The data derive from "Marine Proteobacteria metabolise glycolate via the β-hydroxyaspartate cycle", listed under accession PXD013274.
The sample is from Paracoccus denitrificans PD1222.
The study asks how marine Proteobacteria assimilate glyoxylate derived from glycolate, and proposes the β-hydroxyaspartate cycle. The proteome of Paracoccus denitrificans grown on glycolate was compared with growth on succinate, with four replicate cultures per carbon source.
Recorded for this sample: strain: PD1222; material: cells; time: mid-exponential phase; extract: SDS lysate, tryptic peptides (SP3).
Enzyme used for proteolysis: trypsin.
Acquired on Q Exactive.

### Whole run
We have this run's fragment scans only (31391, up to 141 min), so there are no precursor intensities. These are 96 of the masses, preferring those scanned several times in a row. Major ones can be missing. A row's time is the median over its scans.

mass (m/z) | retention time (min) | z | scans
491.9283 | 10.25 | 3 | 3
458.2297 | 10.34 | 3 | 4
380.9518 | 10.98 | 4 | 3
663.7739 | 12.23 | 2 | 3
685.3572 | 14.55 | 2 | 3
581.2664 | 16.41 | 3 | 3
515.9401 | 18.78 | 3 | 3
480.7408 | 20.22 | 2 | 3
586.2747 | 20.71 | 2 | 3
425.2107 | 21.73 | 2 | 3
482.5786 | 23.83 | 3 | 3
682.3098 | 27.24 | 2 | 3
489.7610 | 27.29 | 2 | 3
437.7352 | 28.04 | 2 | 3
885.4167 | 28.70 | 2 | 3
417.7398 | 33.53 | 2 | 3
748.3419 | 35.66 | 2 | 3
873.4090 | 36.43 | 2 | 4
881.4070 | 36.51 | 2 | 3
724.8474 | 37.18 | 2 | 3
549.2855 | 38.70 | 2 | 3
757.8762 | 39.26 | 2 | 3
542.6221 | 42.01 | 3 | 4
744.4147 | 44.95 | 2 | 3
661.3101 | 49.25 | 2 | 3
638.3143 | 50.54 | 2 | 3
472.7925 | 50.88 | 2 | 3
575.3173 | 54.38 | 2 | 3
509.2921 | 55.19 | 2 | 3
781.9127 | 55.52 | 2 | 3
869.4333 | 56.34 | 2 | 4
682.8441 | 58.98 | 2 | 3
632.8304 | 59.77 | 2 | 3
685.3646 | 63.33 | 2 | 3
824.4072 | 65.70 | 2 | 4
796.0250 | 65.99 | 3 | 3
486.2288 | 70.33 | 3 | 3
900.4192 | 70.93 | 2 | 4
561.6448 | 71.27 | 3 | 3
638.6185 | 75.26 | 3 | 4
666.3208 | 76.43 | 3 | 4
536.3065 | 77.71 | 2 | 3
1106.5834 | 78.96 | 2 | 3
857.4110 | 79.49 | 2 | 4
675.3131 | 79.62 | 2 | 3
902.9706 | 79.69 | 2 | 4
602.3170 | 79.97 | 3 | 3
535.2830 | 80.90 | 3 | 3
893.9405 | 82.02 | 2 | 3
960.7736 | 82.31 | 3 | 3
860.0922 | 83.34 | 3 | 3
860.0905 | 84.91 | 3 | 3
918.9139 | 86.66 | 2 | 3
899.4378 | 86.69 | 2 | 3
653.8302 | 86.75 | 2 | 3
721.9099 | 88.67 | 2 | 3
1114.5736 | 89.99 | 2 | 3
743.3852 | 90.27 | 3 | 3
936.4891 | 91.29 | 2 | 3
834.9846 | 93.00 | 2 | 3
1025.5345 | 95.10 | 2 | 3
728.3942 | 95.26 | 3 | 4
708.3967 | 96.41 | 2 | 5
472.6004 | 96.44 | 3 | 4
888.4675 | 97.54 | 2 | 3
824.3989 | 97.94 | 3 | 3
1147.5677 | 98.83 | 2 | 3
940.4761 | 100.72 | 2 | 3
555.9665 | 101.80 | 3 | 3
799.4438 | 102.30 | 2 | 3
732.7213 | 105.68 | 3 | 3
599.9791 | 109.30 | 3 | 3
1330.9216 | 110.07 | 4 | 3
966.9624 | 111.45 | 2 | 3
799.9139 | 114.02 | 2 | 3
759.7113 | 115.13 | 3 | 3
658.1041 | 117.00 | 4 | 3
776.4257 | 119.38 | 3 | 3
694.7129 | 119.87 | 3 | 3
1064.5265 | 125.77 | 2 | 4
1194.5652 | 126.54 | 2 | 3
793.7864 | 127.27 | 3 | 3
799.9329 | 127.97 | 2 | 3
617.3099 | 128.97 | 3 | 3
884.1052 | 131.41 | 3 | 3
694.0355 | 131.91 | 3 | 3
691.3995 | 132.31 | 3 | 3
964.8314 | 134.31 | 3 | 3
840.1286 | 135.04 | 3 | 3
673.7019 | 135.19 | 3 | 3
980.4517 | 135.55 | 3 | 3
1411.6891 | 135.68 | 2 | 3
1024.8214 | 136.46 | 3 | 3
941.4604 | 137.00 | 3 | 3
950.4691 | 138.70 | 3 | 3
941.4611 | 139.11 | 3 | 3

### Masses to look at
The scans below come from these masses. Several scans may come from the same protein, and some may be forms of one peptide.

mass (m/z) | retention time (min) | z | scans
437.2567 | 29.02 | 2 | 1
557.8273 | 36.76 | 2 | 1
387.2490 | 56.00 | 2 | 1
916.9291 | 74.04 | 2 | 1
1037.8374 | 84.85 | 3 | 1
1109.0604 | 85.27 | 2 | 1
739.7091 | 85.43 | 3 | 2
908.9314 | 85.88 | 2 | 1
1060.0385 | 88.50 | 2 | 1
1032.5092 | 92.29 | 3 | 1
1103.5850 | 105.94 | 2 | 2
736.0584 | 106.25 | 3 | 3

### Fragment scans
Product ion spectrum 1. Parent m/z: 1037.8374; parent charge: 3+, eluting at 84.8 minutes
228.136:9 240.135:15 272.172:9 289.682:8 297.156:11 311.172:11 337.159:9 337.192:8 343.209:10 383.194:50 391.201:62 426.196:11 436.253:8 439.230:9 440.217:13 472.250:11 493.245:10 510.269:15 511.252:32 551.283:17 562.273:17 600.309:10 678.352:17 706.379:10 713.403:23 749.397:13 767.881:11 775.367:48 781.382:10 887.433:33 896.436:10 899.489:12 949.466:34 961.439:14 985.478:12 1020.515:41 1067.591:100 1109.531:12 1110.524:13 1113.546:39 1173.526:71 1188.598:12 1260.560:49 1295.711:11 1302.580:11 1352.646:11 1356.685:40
Sequence: AEAPAAPAQAAAPAPAPVADLSPDWPEGTPM[Oxidation]K
Posterior probability: 90%
Alternative assignments: none
From: Pyruvate dehydrogenase E1 component subunit beta (Pden_3891, A1B8W3)
Assigned peaks: y3 +PM[Oxidation]K 391.201; y7 775.367; y8 +W 961.439; y10 +PD 1173.526; y11 +S 1260.560; b5 440.217; b6 +A 511.252; b11 949.466; b12 +A 1020.515; b14 +PA 1188.598; b16 +PA 1356.685; y10-CH4SO 1109.531; b6-H2O 493.245; internal APA 240.135; internal PAQ 297.156; internal APAA 311.172; internal PVAD 383.194; internal PAPVA 436.253; internal PAQAA 439.230; internal PAQAAA 510.269; internal PAPVAD 551.283

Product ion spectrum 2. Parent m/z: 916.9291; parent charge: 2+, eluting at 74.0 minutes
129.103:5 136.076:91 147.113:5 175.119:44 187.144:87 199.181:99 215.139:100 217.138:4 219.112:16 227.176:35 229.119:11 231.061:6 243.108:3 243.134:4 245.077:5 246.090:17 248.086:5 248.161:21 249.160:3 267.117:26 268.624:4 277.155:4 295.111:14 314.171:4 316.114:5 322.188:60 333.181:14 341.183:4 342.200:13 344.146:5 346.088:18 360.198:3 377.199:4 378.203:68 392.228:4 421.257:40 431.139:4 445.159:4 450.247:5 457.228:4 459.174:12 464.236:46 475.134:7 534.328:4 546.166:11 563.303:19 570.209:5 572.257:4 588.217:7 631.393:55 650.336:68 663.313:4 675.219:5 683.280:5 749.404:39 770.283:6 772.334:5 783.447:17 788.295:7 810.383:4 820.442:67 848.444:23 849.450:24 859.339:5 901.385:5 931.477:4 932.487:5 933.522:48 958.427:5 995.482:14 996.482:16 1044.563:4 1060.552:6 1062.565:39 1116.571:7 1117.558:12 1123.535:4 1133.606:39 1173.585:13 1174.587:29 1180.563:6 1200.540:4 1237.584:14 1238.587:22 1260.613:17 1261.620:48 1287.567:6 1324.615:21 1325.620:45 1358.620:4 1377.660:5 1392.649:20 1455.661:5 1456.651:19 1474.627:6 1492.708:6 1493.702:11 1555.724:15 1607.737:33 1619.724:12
Sequence: TLYMSGGQM[Oxidation]GC[Carbamidomethyl]PIVFR
Posterior probability: 99%
Alternative assignments: none
From: Pyruvate dehydrogenase E1 component subunit beta (Pden_3891, A1B8W3)
Assigned peaks: y1 +R 175.119; y2 +F 322.188; y3 +V 421.257; y5 +PI 631.393; y7 +GC[Carbamidomethyl] 848.444; y8 +M[Oxidation] 995.482; y9 +Q 1123.535; y10 +G 1180.563; y11 +G 1237.584; y12 +S 1324.615; y13 +M 1455.661; b2 +TL 215.139; b3 +Y 378.203; y10-CH4SO 1116.571; y11-CH4SO 1173.585; y12-CH4SO 1260.613; a2 187.144; internal GGQ 243.108; imm. Y 136.076; y7 iso1 849.450; y8 iso1 996.482
Apparently also in the isolation window: LLDDDEAEIAVSVSETK [z=2] - y1 147.113; b2 227.176; y2 248.161; b3 342.200; b4 457.228; y4 464.236; y5 563.303; b5 572.257; y6 650.336; y7 749.404; b7 772.334; y8 820.442; b8 901.385; y9 933.522; y10 1062.565; y11 1133.606; y14 1492.708; y15 1607.737

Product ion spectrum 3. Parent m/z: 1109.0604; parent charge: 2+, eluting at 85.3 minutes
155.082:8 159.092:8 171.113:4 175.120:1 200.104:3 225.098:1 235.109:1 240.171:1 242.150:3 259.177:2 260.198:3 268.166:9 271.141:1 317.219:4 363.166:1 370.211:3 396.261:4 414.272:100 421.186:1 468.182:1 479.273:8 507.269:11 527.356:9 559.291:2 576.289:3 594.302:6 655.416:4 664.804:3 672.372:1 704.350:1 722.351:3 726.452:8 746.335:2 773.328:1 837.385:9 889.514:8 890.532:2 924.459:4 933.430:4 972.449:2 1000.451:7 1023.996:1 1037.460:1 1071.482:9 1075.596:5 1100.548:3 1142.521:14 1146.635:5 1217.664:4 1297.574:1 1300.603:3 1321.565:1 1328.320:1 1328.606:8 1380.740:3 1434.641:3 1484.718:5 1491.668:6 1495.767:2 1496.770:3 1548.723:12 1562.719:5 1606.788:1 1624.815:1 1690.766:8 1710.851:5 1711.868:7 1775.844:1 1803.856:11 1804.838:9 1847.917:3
Sequence: VAAQHSQDYAAWYAQIPGLK
Posterior probability: 99%
Alternative assignments: none
From: Pyruvate dehydrogenase E1 component subunit beta (Pden_3891, A1B8W3)
Assigned peaks: y2 +LK 260.198; y3 +G 317.219; y4 +P 414.272; y5 +I 527.356; y6 +Q 655.416; y7 +A 726.452; y8 +Y 889.514; y9 +W 1075.596; y10 +A 1146.635; y11 +A 1217.664; y12 +Y 1380.740; y13 +D 1495.767; y15 +SQ 1710.851; y16 +H 1847.917; y16^2+ 924.459; y18^2+ +AQ 1023.996; b2 +VA 171.113; b3 +A 242.150; b4 +Q 370.211; b5 +H 507.269; b6 +S 594.302; b7 +Q 722.351; b8 +D 837.385; b9 +Y 1000.451; b10 +A 1071.482; b11 +A 1142.521; b12 +W 1328.606; b12^2+ 664.804; b13 +Y 1491.668; b13^2+ 746.335; b14 +A 1562.719; b15 +Q 1690.766; b16 +I 1803.856; y4-H2O 396.261; y14-NH3 1606.788; b6-H2O 576.289; b7-H2O 704.350; a5 479.273; a9 972.449; a12 1300.603; a16 1775.844; p-NH3^2+ 1100.548; internal PG 155.082; internal AQ 200.104; internal HS 225.098; internal YA 235.109; internal IPG 268.166; internal AAQ 271.141; internal YAQ 363.166; internal AWY 421.186; internal HSQD 468.182; imm. W 159.092; y13 iso1 1496.770; y15 iso1 1711.868

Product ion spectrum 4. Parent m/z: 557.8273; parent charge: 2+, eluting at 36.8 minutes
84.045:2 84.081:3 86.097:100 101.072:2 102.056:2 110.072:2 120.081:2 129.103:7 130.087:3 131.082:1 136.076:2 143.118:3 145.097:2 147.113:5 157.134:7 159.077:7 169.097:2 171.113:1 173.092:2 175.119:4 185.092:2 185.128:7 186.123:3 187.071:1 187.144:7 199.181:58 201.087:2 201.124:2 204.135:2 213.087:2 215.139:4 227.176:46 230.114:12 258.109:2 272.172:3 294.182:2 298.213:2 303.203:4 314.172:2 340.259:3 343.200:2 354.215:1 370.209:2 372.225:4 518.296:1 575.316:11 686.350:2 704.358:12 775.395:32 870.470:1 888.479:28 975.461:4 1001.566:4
Sequence: ILIAEGSQGVK
Posterior probability: 98%
Alternative assignments: none
From: Pyruvate dehydrogenase E1 component subunit beta (Pden_3891, A1B8W3)
Assigned peaks: y1 +K 147.113; y3 +GV 303.203; y5 +SQ 518.296; y6 +G 575.316; y7 +E 704.358; y8 +A 775.395; y9 +I 888.479; y10 +L 1001.566; b2 +IL 227.176; b3 +I 340.259; y1-H2O 129.103; y1-NH3 130.087; y7-H2O 686.350; y9-H2O 870.470; a2 199.181; internal IA-CO 157.134; internal EG-CO 159.077; internal AE-CO 173.092; internal IA 185.128; internal EG 187.071; internal AE 201.087; internal AEG 258.109; internal LIA 298.213; internal IAE 314.172; imm. E-H2O 84.045; imm. K-NH3 84.081; imm. L/I 86.097; imm. Q 101.072; imm. E 102.056

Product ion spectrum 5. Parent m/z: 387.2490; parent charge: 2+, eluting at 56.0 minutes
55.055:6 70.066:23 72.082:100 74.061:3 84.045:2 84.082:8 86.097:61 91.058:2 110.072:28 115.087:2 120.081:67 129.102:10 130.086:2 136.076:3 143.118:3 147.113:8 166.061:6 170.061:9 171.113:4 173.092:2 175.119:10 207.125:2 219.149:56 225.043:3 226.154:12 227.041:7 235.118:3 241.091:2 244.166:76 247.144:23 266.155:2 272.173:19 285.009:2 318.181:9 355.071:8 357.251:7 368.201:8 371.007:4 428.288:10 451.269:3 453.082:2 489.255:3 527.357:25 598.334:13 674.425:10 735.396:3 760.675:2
Sequence: VFVALPK
Posterior probability: 99%
Alternative assignments: none
From: Transcriptional regulator, LysR family (Pden_3205, A1B6Z2)
Assigned peaks: y1 +K 147.113; y2 +P 244.166; y3 +L 357.251; y4 +A 428.288; y5 +V 527.357; y6 +F 674.425; b2 +VF 247.144; y1-H2O 129.102; y1-NH3 130.086; y2-H2O 226.154; a2 219.149; internal VA-CO 143.118; internal VA 171.113; internal FVA 318.181; imm. P 70.066; imm. V 72.082; imm. K-NH3 84.082; imm. L/I 86.097; imm. F 120.081

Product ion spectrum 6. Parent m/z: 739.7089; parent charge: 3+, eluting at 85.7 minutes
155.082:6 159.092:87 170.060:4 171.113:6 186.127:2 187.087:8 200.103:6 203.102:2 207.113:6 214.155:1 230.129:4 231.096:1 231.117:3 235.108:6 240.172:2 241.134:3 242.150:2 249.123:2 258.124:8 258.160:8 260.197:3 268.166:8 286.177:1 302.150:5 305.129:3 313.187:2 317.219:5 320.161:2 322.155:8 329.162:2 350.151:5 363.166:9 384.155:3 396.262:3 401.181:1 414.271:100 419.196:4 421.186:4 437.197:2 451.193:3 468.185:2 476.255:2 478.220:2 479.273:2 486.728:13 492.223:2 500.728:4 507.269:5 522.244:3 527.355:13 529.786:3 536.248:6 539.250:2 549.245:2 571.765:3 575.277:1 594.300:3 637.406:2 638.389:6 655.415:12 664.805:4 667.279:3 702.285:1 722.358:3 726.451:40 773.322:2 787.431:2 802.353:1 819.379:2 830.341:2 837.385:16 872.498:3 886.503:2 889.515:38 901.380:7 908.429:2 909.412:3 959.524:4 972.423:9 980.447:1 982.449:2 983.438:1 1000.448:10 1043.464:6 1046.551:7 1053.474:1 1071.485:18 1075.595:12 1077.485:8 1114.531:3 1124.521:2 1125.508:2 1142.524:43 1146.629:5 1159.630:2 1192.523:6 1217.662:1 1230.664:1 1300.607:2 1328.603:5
Same neutral mass as scan 3, in a different charge state and at about the same time. Shared peaks include scan 3's y4, y5, y6, y7, y8, y9, y10 and y11.
Sequence: VAAQHSQDYAAWYAQIPGLK
Posterior probability: 99%
Alternative assignments: none
From: Pyruvate dehydrogenase E1 component subunit beta (Pden_3891, A1B8W3)
Assigned peaks: y2 +LK 260.197; y3 +G 317.219; y4 +P 414.271; y5 +I 527.355; y6 +Q 655.415; y7 +A 726.451; y8 +Y 889.515; y9 +W 1075.595; y10 +A 1146.629; y11 +A 1217.662; b2 +VA 171.113; b3 +A 242.150; b5 +QH 507.269; b6 +S 594.300; b7 +Q 722.358; b8 +D 837.385; b8^2+ 419.196; b9 +Y 1000.448; b9^2+ 500.728; b10 +A 1071.485; b10^2+ 536.248; b11 +A 1142.524; b11^2+ 571.765; b12 +W 1328.603; b12^2+ 664.805; y4-H2O 396.262; y6-NH3 638.389; y9-NH3^2+ 529.786; b8-H2O 819.379; b10-H2O 1053.474; b11-H2O 1124.521; a3 214.155; a5 479.273; a11 1114.531; a12 1300.607; internal PG 155.082; internal AQ 200.103; internal YA-CO 207.113; internal AW-CO 230.129; internal YA 235.108; internal AW 258.124; internal IPG 268.166; internal AQI 313.187; internal WY-CO 322.155; internal AAW 329.162; internal WY 350.151; internal YAQ 363.166; internal AWY 421.186; internal HSQD 468.185; internal YAAW 492.223; internal WYAQ 549.245; imm. W 159.092

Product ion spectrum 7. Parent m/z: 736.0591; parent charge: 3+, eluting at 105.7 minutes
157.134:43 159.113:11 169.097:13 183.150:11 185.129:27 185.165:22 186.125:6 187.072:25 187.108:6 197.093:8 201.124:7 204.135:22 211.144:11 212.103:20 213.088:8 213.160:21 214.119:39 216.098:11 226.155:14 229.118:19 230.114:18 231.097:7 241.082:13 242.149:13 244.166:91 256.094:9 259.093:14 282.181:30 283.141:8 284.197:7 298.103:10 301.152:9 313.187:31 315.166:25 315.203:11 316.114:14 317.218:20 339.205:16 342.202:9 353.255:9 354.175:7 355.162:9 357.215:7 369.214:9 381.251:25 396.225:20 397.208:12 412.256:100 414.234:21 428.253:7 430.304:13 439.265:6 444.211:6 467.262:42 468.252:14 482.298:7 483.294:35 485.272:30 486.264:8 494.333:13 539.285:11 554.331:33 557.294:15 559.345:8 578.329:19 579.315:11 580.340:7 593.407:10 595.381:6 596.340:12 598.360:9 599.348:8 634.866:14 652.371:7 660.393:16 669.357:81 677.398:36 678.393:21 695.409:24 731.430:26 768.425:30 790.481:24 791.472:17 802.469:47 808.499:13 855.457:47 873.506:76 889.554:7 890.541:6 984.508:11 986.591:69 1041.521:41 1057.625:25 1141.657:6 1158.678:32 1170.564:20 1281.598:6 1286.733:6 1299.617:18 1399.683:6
Sequence: VNTPIAVLVEEGESVDAAPAPK
Posterior probability: 99%
Alternative assignments: none
From: Pyruvate dehydrogenase E1 component subunit beta (Pden_3891, A1B8W3)
Assigned peaks: y2 +PK 244.166; y3 +A 315.203; y4 +P 412.256; y5 +A 483.294; y5^2+ 242.149; y6 +A 554.331; y7 +D 669.357; y8 +V 768.425; y9 +S 855.457; y10 +E 984.508; y11 +G 1041.521; y12 +E 1170.564; y13 +E 1299.617; b2 +VN 214.119; b3 +T 315.166; b6 +PIA 596.340; b7 +V 695.409; b8 +L 808.499; y2-H2O 226.155; y13-H2O 1281.598; b2-NH3 197.093; b6-H2O 578.329; b6-NH3 579.315; b7-H2O 677.398; b8-H2O 790.481; b8-NH3 791.472; b9-H2O 889.554; b9-NH3 890.541; a2 186.125; internal SV-CO 159.113; internal AP 169.097; internal PI-CO 183.150; internal VL-CO 185.165; internal EG 187.072; internal SV 187.108; internal VE-CO 201.124; internal PI 211.144; internal VL 213.160; internal NT 216.098; internal VE 229.118; internal EE-CO 231.097; internal EE-H2O 241.082; internal EE 259.093; internal PIA 282.181; internal IAV 284.197; internal EEG-H2O 298.103; internal EEG 316.114; internal LVE 342.202; internal DAAP 355.162; internal PIAV 381.251; internal PIAVL 494.333
Apparently also in the isolation window: AIQTAIAAATEILGK [z=2] - b2 185.129; y2 204.135; b3 313.187; y3 317.218; b4 414.234; y4 430.304; b5 485.272; y5 559.345; b6 598.360; y6 660.393; y7 731.430; y8 802.469; y9 873.506; y10 986.591; y11 1057.625; y12 1158.678; y13 1286.733

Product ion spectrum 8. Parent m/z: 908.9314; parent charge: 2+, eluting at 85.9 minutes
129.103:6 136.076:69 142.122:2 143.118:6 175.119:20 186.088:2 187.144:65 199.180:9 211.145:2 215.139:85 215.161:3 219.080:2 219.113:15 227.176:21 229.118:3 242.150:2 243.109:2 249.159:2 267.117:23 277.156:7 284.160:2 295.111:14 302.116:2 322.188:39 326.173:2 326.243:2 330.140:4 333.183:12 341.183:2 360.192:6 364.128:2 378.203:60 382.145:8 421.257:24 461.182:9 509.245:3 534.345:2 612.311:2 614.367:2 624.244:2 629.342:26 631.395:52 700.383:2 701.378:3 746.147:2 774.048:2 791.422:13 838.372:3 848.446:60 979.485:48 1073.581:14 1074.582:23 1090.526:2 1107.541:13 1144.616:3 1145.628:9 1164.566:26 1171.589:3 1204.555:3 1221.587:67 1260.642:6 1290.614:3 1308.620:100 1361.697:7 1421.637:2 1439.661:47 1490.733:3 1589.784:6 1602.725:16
Compared with scan 2, this peptide measures about 16.00 Da lighter. Shared peaks include that scan's b2, b3, y1, y2, y3, y5 and y7. Moved by the same mass: that scan's y8 to 979.485, y9 to 1107.541, y10 to 1164.566, y11 to 1221.587, y12 to 1308.620.
Sequence: TLYMSGGQMGC[Carbamidomethyl]PIVFR
Posterior probability: 99%
Alternative assignments: none
From: Pyruvate dehydrogenase E1 component subunit beta (Pden_3891, A1B8W3)
Assigned peaks: y1 +R 175.119; y2 +F 322.188; y3 +V 421.257; y4 +I 534.345; y5 +P 631.395; y6 +C[Carbamidomethyl] 791.422; y7 +G 848.446; y8 +M 979.485; y9 +Q 1107.541; y10 +G 1164.566; y11 +G 1221.587; y12 +S 1308.620; y13 +M 1439.661; y14 +Y 1602.725; b2 +TL 215.139; b3 +Y 378.203; b4 +M 509.245; b8 838.372; y5-NH3 614.367; y9-NH3 1090.526; y11-NH3 1204.555; y12-H2O 1290.614; b3-H2O 360.192; a2 187.144; internal GQ 186.088; internal PI 211.145; internal MS 219.080; internal GGQ 243.109; internal LY-CO 249.159; internal YM-CO 267.117; internal LY 277.156; internal YM 295.111; internal SGGQ 330.140; internal YMS 382.145; imm. Y 136.076
Apparently also in the isolation window: ILVETDAPYLAPPPYR [z=2] - b2 227.176; b3 326.243; y5 629.342; y6 700.383; y9 1073.581; y10 1144.616

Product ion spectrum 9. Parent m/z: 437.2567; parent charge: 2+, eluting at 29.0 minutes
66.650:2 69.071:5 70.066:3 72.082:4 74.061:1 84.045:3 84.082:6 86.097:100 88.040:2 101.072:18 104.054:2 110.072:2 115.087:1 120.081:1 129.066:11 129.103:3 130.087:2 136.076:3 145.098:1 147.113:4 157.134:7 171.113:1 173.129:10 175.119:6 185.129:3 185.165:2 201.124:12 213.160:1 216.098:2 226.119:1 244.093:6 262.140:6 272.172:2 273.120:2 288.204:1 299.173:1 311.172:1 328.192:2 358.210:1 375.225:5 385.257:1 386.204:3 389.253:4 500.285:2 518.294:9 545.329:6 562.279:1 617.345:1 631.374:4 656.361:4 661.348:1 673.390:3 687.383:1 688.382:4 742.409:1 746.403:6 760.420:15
Sequence: ISQGLLDK
Posterior probability: 99%
Alternative assignments: none
From: Pyruvate dehydrogenase E1 component subunit beta (Pden_3891, A1B8W3)
Assigned peaks: y1 +K 147.113; y2 +D 262.140; y3 +L 375.225; y5 +GL 545.329; y6 +Q 673.390; y7 +S 760.420; b2 +IS 201.124; b4 +QG 386.204; y1-H2O 129.103; y1-NH3 130.087; y6-NH3 656.361; y6-H2O^2+ 328.192; y7-H2O 742.409; b3-H2O 311.172; a2 173.129; a4 358.210; internal GL 171.113; internal SQ 216.098; internal SQG 273.120; internal QGL 299.173; imm. Q-NH3 84.045; imm. K-NH3 84.082; imm. L/I 86.097; imm. D 88.040; imm. Q 101.072
Apparently also in the isolation window: GADIETLR [z=2] - b2 129.066; y1 175.119; b3 244.093; y2 288.204; y3 389.253; y4 518.294; y5 631.374; y6 746.403

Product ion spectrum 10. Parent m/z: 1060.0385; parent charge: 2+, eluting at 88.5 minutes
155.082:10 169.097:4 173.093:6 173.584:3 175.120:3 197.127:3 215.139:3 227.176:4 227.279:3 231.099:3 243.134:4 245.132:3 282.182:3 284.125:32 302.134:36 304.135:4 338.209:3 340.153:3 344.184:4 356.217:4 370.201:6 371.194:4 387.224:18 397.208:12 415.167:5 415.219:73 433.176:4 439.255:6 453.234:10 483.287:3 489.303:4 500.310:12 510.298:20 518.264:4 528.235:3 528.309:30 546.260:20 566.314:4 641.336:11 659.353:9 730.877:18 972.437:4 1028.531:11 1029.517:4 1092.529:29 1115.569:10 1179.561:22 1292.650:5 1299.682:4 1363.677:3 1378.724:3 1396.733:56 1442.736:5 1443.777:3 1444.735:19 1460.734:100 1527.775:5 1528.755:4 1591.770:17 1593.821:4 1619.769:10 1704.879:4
Sequence: ATEILMPALSPTM[Oxidation]EEGTLAK
Posterior probability: 99%
Alternative assignments: none
From: Pyruvate dehydrogenase E1 component subunit beta (Pden_3891, A1B8W3)
Assigned peaks: y5 489.303; y10 1092.529; y11 +S 1179.561; y12 +L 1292.650; y13 +A 1363.677; y14 +P 1460.734; y14^2+ 730.877; y15 +M 1591.770; y16 +L 1704.879; b2 +AT 173.093; b3 +E 302.134; b4 +I 415.219; b5 +L 528.309; b6 +M 659.353; y10-CH4SO 1028.531; y13-CH4SO 1299.682; y14-CH4SO 1396.733; y14-H2O 1442.736; y15-CH4SO 1527.775; b2-H2O 155.082; b3-H2O 284.125; b4-H2O 397.208; b5-H2O 510.298; b6-H2O 641.336; a4 387.224; a5 500.310; internal PA 169.097; internal TL-H2O 197.127; internal TL 215.139; internal IL 227.176; internal TE 231.099; internal EI 243.134; internal LM 245.132; internal PAL 282.182; internal EIL-H2O 338.209; internal TEI 344.184; internal EIL 356.217; internal SPTM[Oxidation] 433.176

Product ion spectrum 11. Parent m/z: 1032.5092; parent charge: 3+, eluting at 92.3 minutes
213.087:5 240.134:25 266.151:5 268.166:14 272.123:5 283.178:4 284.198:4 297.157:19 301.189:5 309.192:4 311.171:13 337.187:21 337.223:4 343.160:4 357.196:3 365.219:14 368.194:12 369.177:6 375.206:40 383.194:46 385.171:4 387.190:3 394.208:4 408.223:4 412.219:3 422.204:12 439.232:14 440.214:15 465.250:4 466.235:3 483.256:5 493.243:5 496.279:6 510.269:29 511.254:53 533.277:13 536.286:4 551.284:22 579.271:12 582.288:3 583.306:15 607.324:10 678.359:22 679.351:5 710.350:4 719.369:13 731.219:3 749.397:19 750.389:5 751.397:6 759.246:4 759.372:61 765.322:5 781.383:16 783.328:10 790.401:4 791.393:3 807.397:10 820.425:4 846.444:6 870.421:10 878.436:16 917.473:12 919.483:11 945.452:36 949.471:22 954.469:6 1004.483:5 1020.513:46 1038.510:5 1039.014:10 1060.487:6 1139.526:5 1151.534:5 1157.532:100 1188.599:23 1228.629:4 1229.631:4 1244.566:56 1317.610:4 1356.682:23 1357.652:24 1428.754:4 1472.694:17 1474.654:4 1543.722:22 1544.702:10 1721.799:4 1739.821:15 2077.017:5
Relative to scan 1, this peptide measures about 15.98 Da lighter. The peaks in common include that scan's b5, b6, b11, b12, b14 and b16. Shifted by that mass: scan 1's y7 to 759.372, y8 to 945.452, y10 to 1157.532, y11 to 1244.566.
Sequence: AEAPAAPAQAAAPAPAPVADLSPDWPEGTPMK
Posterior probability: 99%
Alternative assignments: none
From: Pyruvate dehydrogenase E1 component subunit beta (Pden_3891, A1B8W3)
Assigned peaks: y3 +PMK 375.206; y5 +GT 533.277; y7 +PE 759.372; y8 +W 945.452; y9 +D 1060.487; y10 +P 1157.532; y10^2+ 579.271; y11 +S 1244.566; y12 +L 1357.652; y13 +D 1472.694; y14 +A 1543.722; y16 +PV 1739.821; y16^2+ 870.421; y18^2+ +PA 954.469; y20^2+ +PA 1038.510; b3 +AEA 272.123; b4 +P 369.177; b5 +A 440.214; b6 +A 511.254; b8 +PA 679.351; b9 +Q 807.397; b10 +A 878.436; b11 +A 949.471; b12 +A 1020.513; b14 +PA 1188.599; b16 +PA 1356.682; y3-H2O 357.196; y10-H2O 1139.526; y16-H2O 1721.799; b5-H2O 422.204; b6-H2O 493.243; a5 412.219; a6 483.256; internal PD 213.087; internal APA 240.134; internal PAP 266.151; internal APV 268.166; internal PAQ 297.157; internal APAA 311.171; internal PAAP 337.187; internal PAPV 365.219; internal APAQ 368.194; internal PVAD 383.194; internal PEGT 385.171; internal ADLS 387.190; internal PAAPA 408.223; internal PAQAA 439.232; internal PVADL 496.279; internal PAQAAA 510.269; internal PAAPAQ 536.286; internal PAPVAD 551.284; internal PVADLS 583.306; y20^2+ iso1 1039.014

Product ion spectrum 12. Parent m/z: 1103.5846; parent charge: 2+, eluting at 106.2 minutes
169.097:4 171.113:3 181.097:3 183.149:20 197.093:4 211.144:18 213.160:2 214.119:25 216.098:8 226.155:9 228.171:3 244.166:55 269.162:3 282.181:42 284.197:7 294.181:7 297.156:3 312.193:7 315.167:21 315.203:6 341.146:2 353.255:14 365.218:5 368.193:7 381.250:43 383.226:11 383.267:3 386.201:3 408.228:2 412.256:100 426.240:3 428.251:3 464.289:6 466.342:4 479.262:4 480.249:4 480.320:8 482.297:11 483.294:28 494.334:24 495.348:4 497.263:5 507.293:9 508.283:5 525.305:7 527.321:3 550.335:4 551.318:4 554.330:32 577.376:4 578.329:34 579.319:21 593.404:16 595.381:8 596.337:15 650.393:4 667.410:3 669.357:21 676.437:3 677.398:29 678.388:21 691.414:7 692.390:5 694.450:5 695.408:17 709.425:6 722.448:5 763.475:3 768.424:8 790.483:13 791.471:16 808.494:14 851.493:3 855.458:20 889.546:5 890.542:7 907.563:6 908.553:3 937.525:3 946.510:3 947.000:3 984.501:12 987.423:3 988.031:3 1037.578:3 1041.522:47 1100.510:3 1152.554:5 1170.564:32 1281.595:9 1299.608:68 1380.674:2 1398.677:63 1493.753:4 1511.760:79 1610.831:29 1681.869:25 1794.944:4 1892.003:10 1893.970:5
Same neutral mass as scan 7, in a different charge state and at about the same time. Shared peaks include scan 7's y6, y7, y8, y9, y10, y11, y12 and y13.
Sequence: VNTPIAVLVEEGESVDAAPAPK
Posterior probability: 99%
Alternative assignments: none
From: Pyruvate dehydrogenase E1 component subunit beta (Pden_3891, A1B8W3)
Assigned peaks: y2 +PK 244.166; y3 +A 315.203; y4 +P 412.256; y5 +A 483.294; y6 +A 554.330; y7 +D 669.357; y8 +V 768.424; y9 +S 855.458; y10 +E 984.501; y11 +G 1041.522; y12 +E 1170.564; y13 +E 1299.608; y14 +V 1398.677; y15 +L 1511.760; y16 +V 1610.831; y17 +A 1681.869; y19 +PI 1892.003; y19^2+ 946.510; b2 +VN 214.119; b3 +T 315.167; b5 +PI 525.305; b6 +A 596.337; b7 +V 695.408; b8 +L 808.494; b9 +V 907.563; y2-H2O 226.155; y12-H2O 1152.554; y13-H2O 1281.595; y14-H2O 1380.674; y15-H2O 1493.753; y20-H2O^2+ 988.031; b2-NH3 197.093; b3-H2O 297.156; b5-H2O 507.293; b6-H2O 578.329; b6-NH3 579.319; b7-H2O 677.398; b7-NH3 678.388; b8-H2O 790.483; b8-NH3 791.471; b9-H2O 889.546; b9-NH3 890.542; a7 667.410; internal AP 169.097; internal AV 171.113; internal PI-CO 183.149; internal PI 211.144; internal VL 213.160; internal NT 216.098; internal PIA 282.181; internal IAV 284.197; internal TPI-H2O 294.181; internal TPI 312.193; internal PIAV 381.250; internal AVLV 383.267; internal PIAVL 494.334; internal PIAVLV 593.404

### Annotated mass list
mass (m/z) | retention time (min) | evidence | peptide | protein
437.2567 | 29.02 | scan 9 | ISQGLLDK | Pyruvate dehydrogenase E1 component subunit beta (A1B8W3)
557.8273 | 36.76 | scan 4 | ILIAEGSQGVK | Pyruvate dehydrogenase E1 component subunit beta (A1B8W3)
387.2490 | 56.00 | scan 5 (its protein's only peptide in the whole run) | VFVALPK | Transcriptional regulator, LysR family (A1B6Z2) (rests on one peptide)
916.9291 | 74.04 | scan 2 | TLYMSGGQM[Oxidation]GC[Carbamidomethyl]PIVFR | Pyruvate dehydrogenase E1 component subunit beta (A1B8W3)
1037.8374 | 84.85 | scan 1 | AEAPAAPAQAAAPAPAPVADLSPDWPEGTPM[Oxidation]K | Pyruvate dehydrogenase E1 component subunit beta (A1B8W3)
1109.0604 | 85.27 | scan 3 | VAAQHSQDYAAWYAQIPGLK | Pyruvate dehydrogenase E1 component subunit beta (A1B8W3)
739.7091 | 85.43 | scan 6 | VAAQHSQDYAAWYAQIPGLK | Pyruvate dehydrogenase E1 component subunit beta (A1B8W3)
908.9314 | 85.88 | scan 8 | TLYMSGGQMGC[Carbamidomethyl]PIVFR | Pyruvate dehydrogenase E1 component subunit beta (A1B8W3)
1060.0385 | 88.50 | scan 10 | ATEILMPALSPTM[Oxidation]EEGTLAK | Pyruvate dehydrogenase E1 component subunit beta (A1B8W3)
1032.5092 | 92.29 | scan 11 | AEAPAAPAQAAAPAPAPVADLSPDWPEGTPMK | Pyruvate dehydrogenase E1 component subunit beta (A1B8W3)
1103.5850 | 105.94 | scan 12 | VNTPIAVLVEEGESVDAAPAPK | Pyruvate dehydrogenase E1 component subunit beta (A1B8W3)
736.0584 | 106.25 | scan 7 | VNTPIAVLVEEGESVDAAPAPK | Pyruvate dehydrogenase E1 component subunit beta (A1B8W3)

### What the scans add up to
- Scans 1, 2, 3, 4, 6, 7, 8, 9, 10, 11 and 12: 7 peptides of Pyruvate dehydrogenase E1 component subunit beta (Pden_3891, A1B8W3). These scans cover residues 2-21, 59-91, 101-132, 170-177, 231-246 and 255-274 of its 456 residues.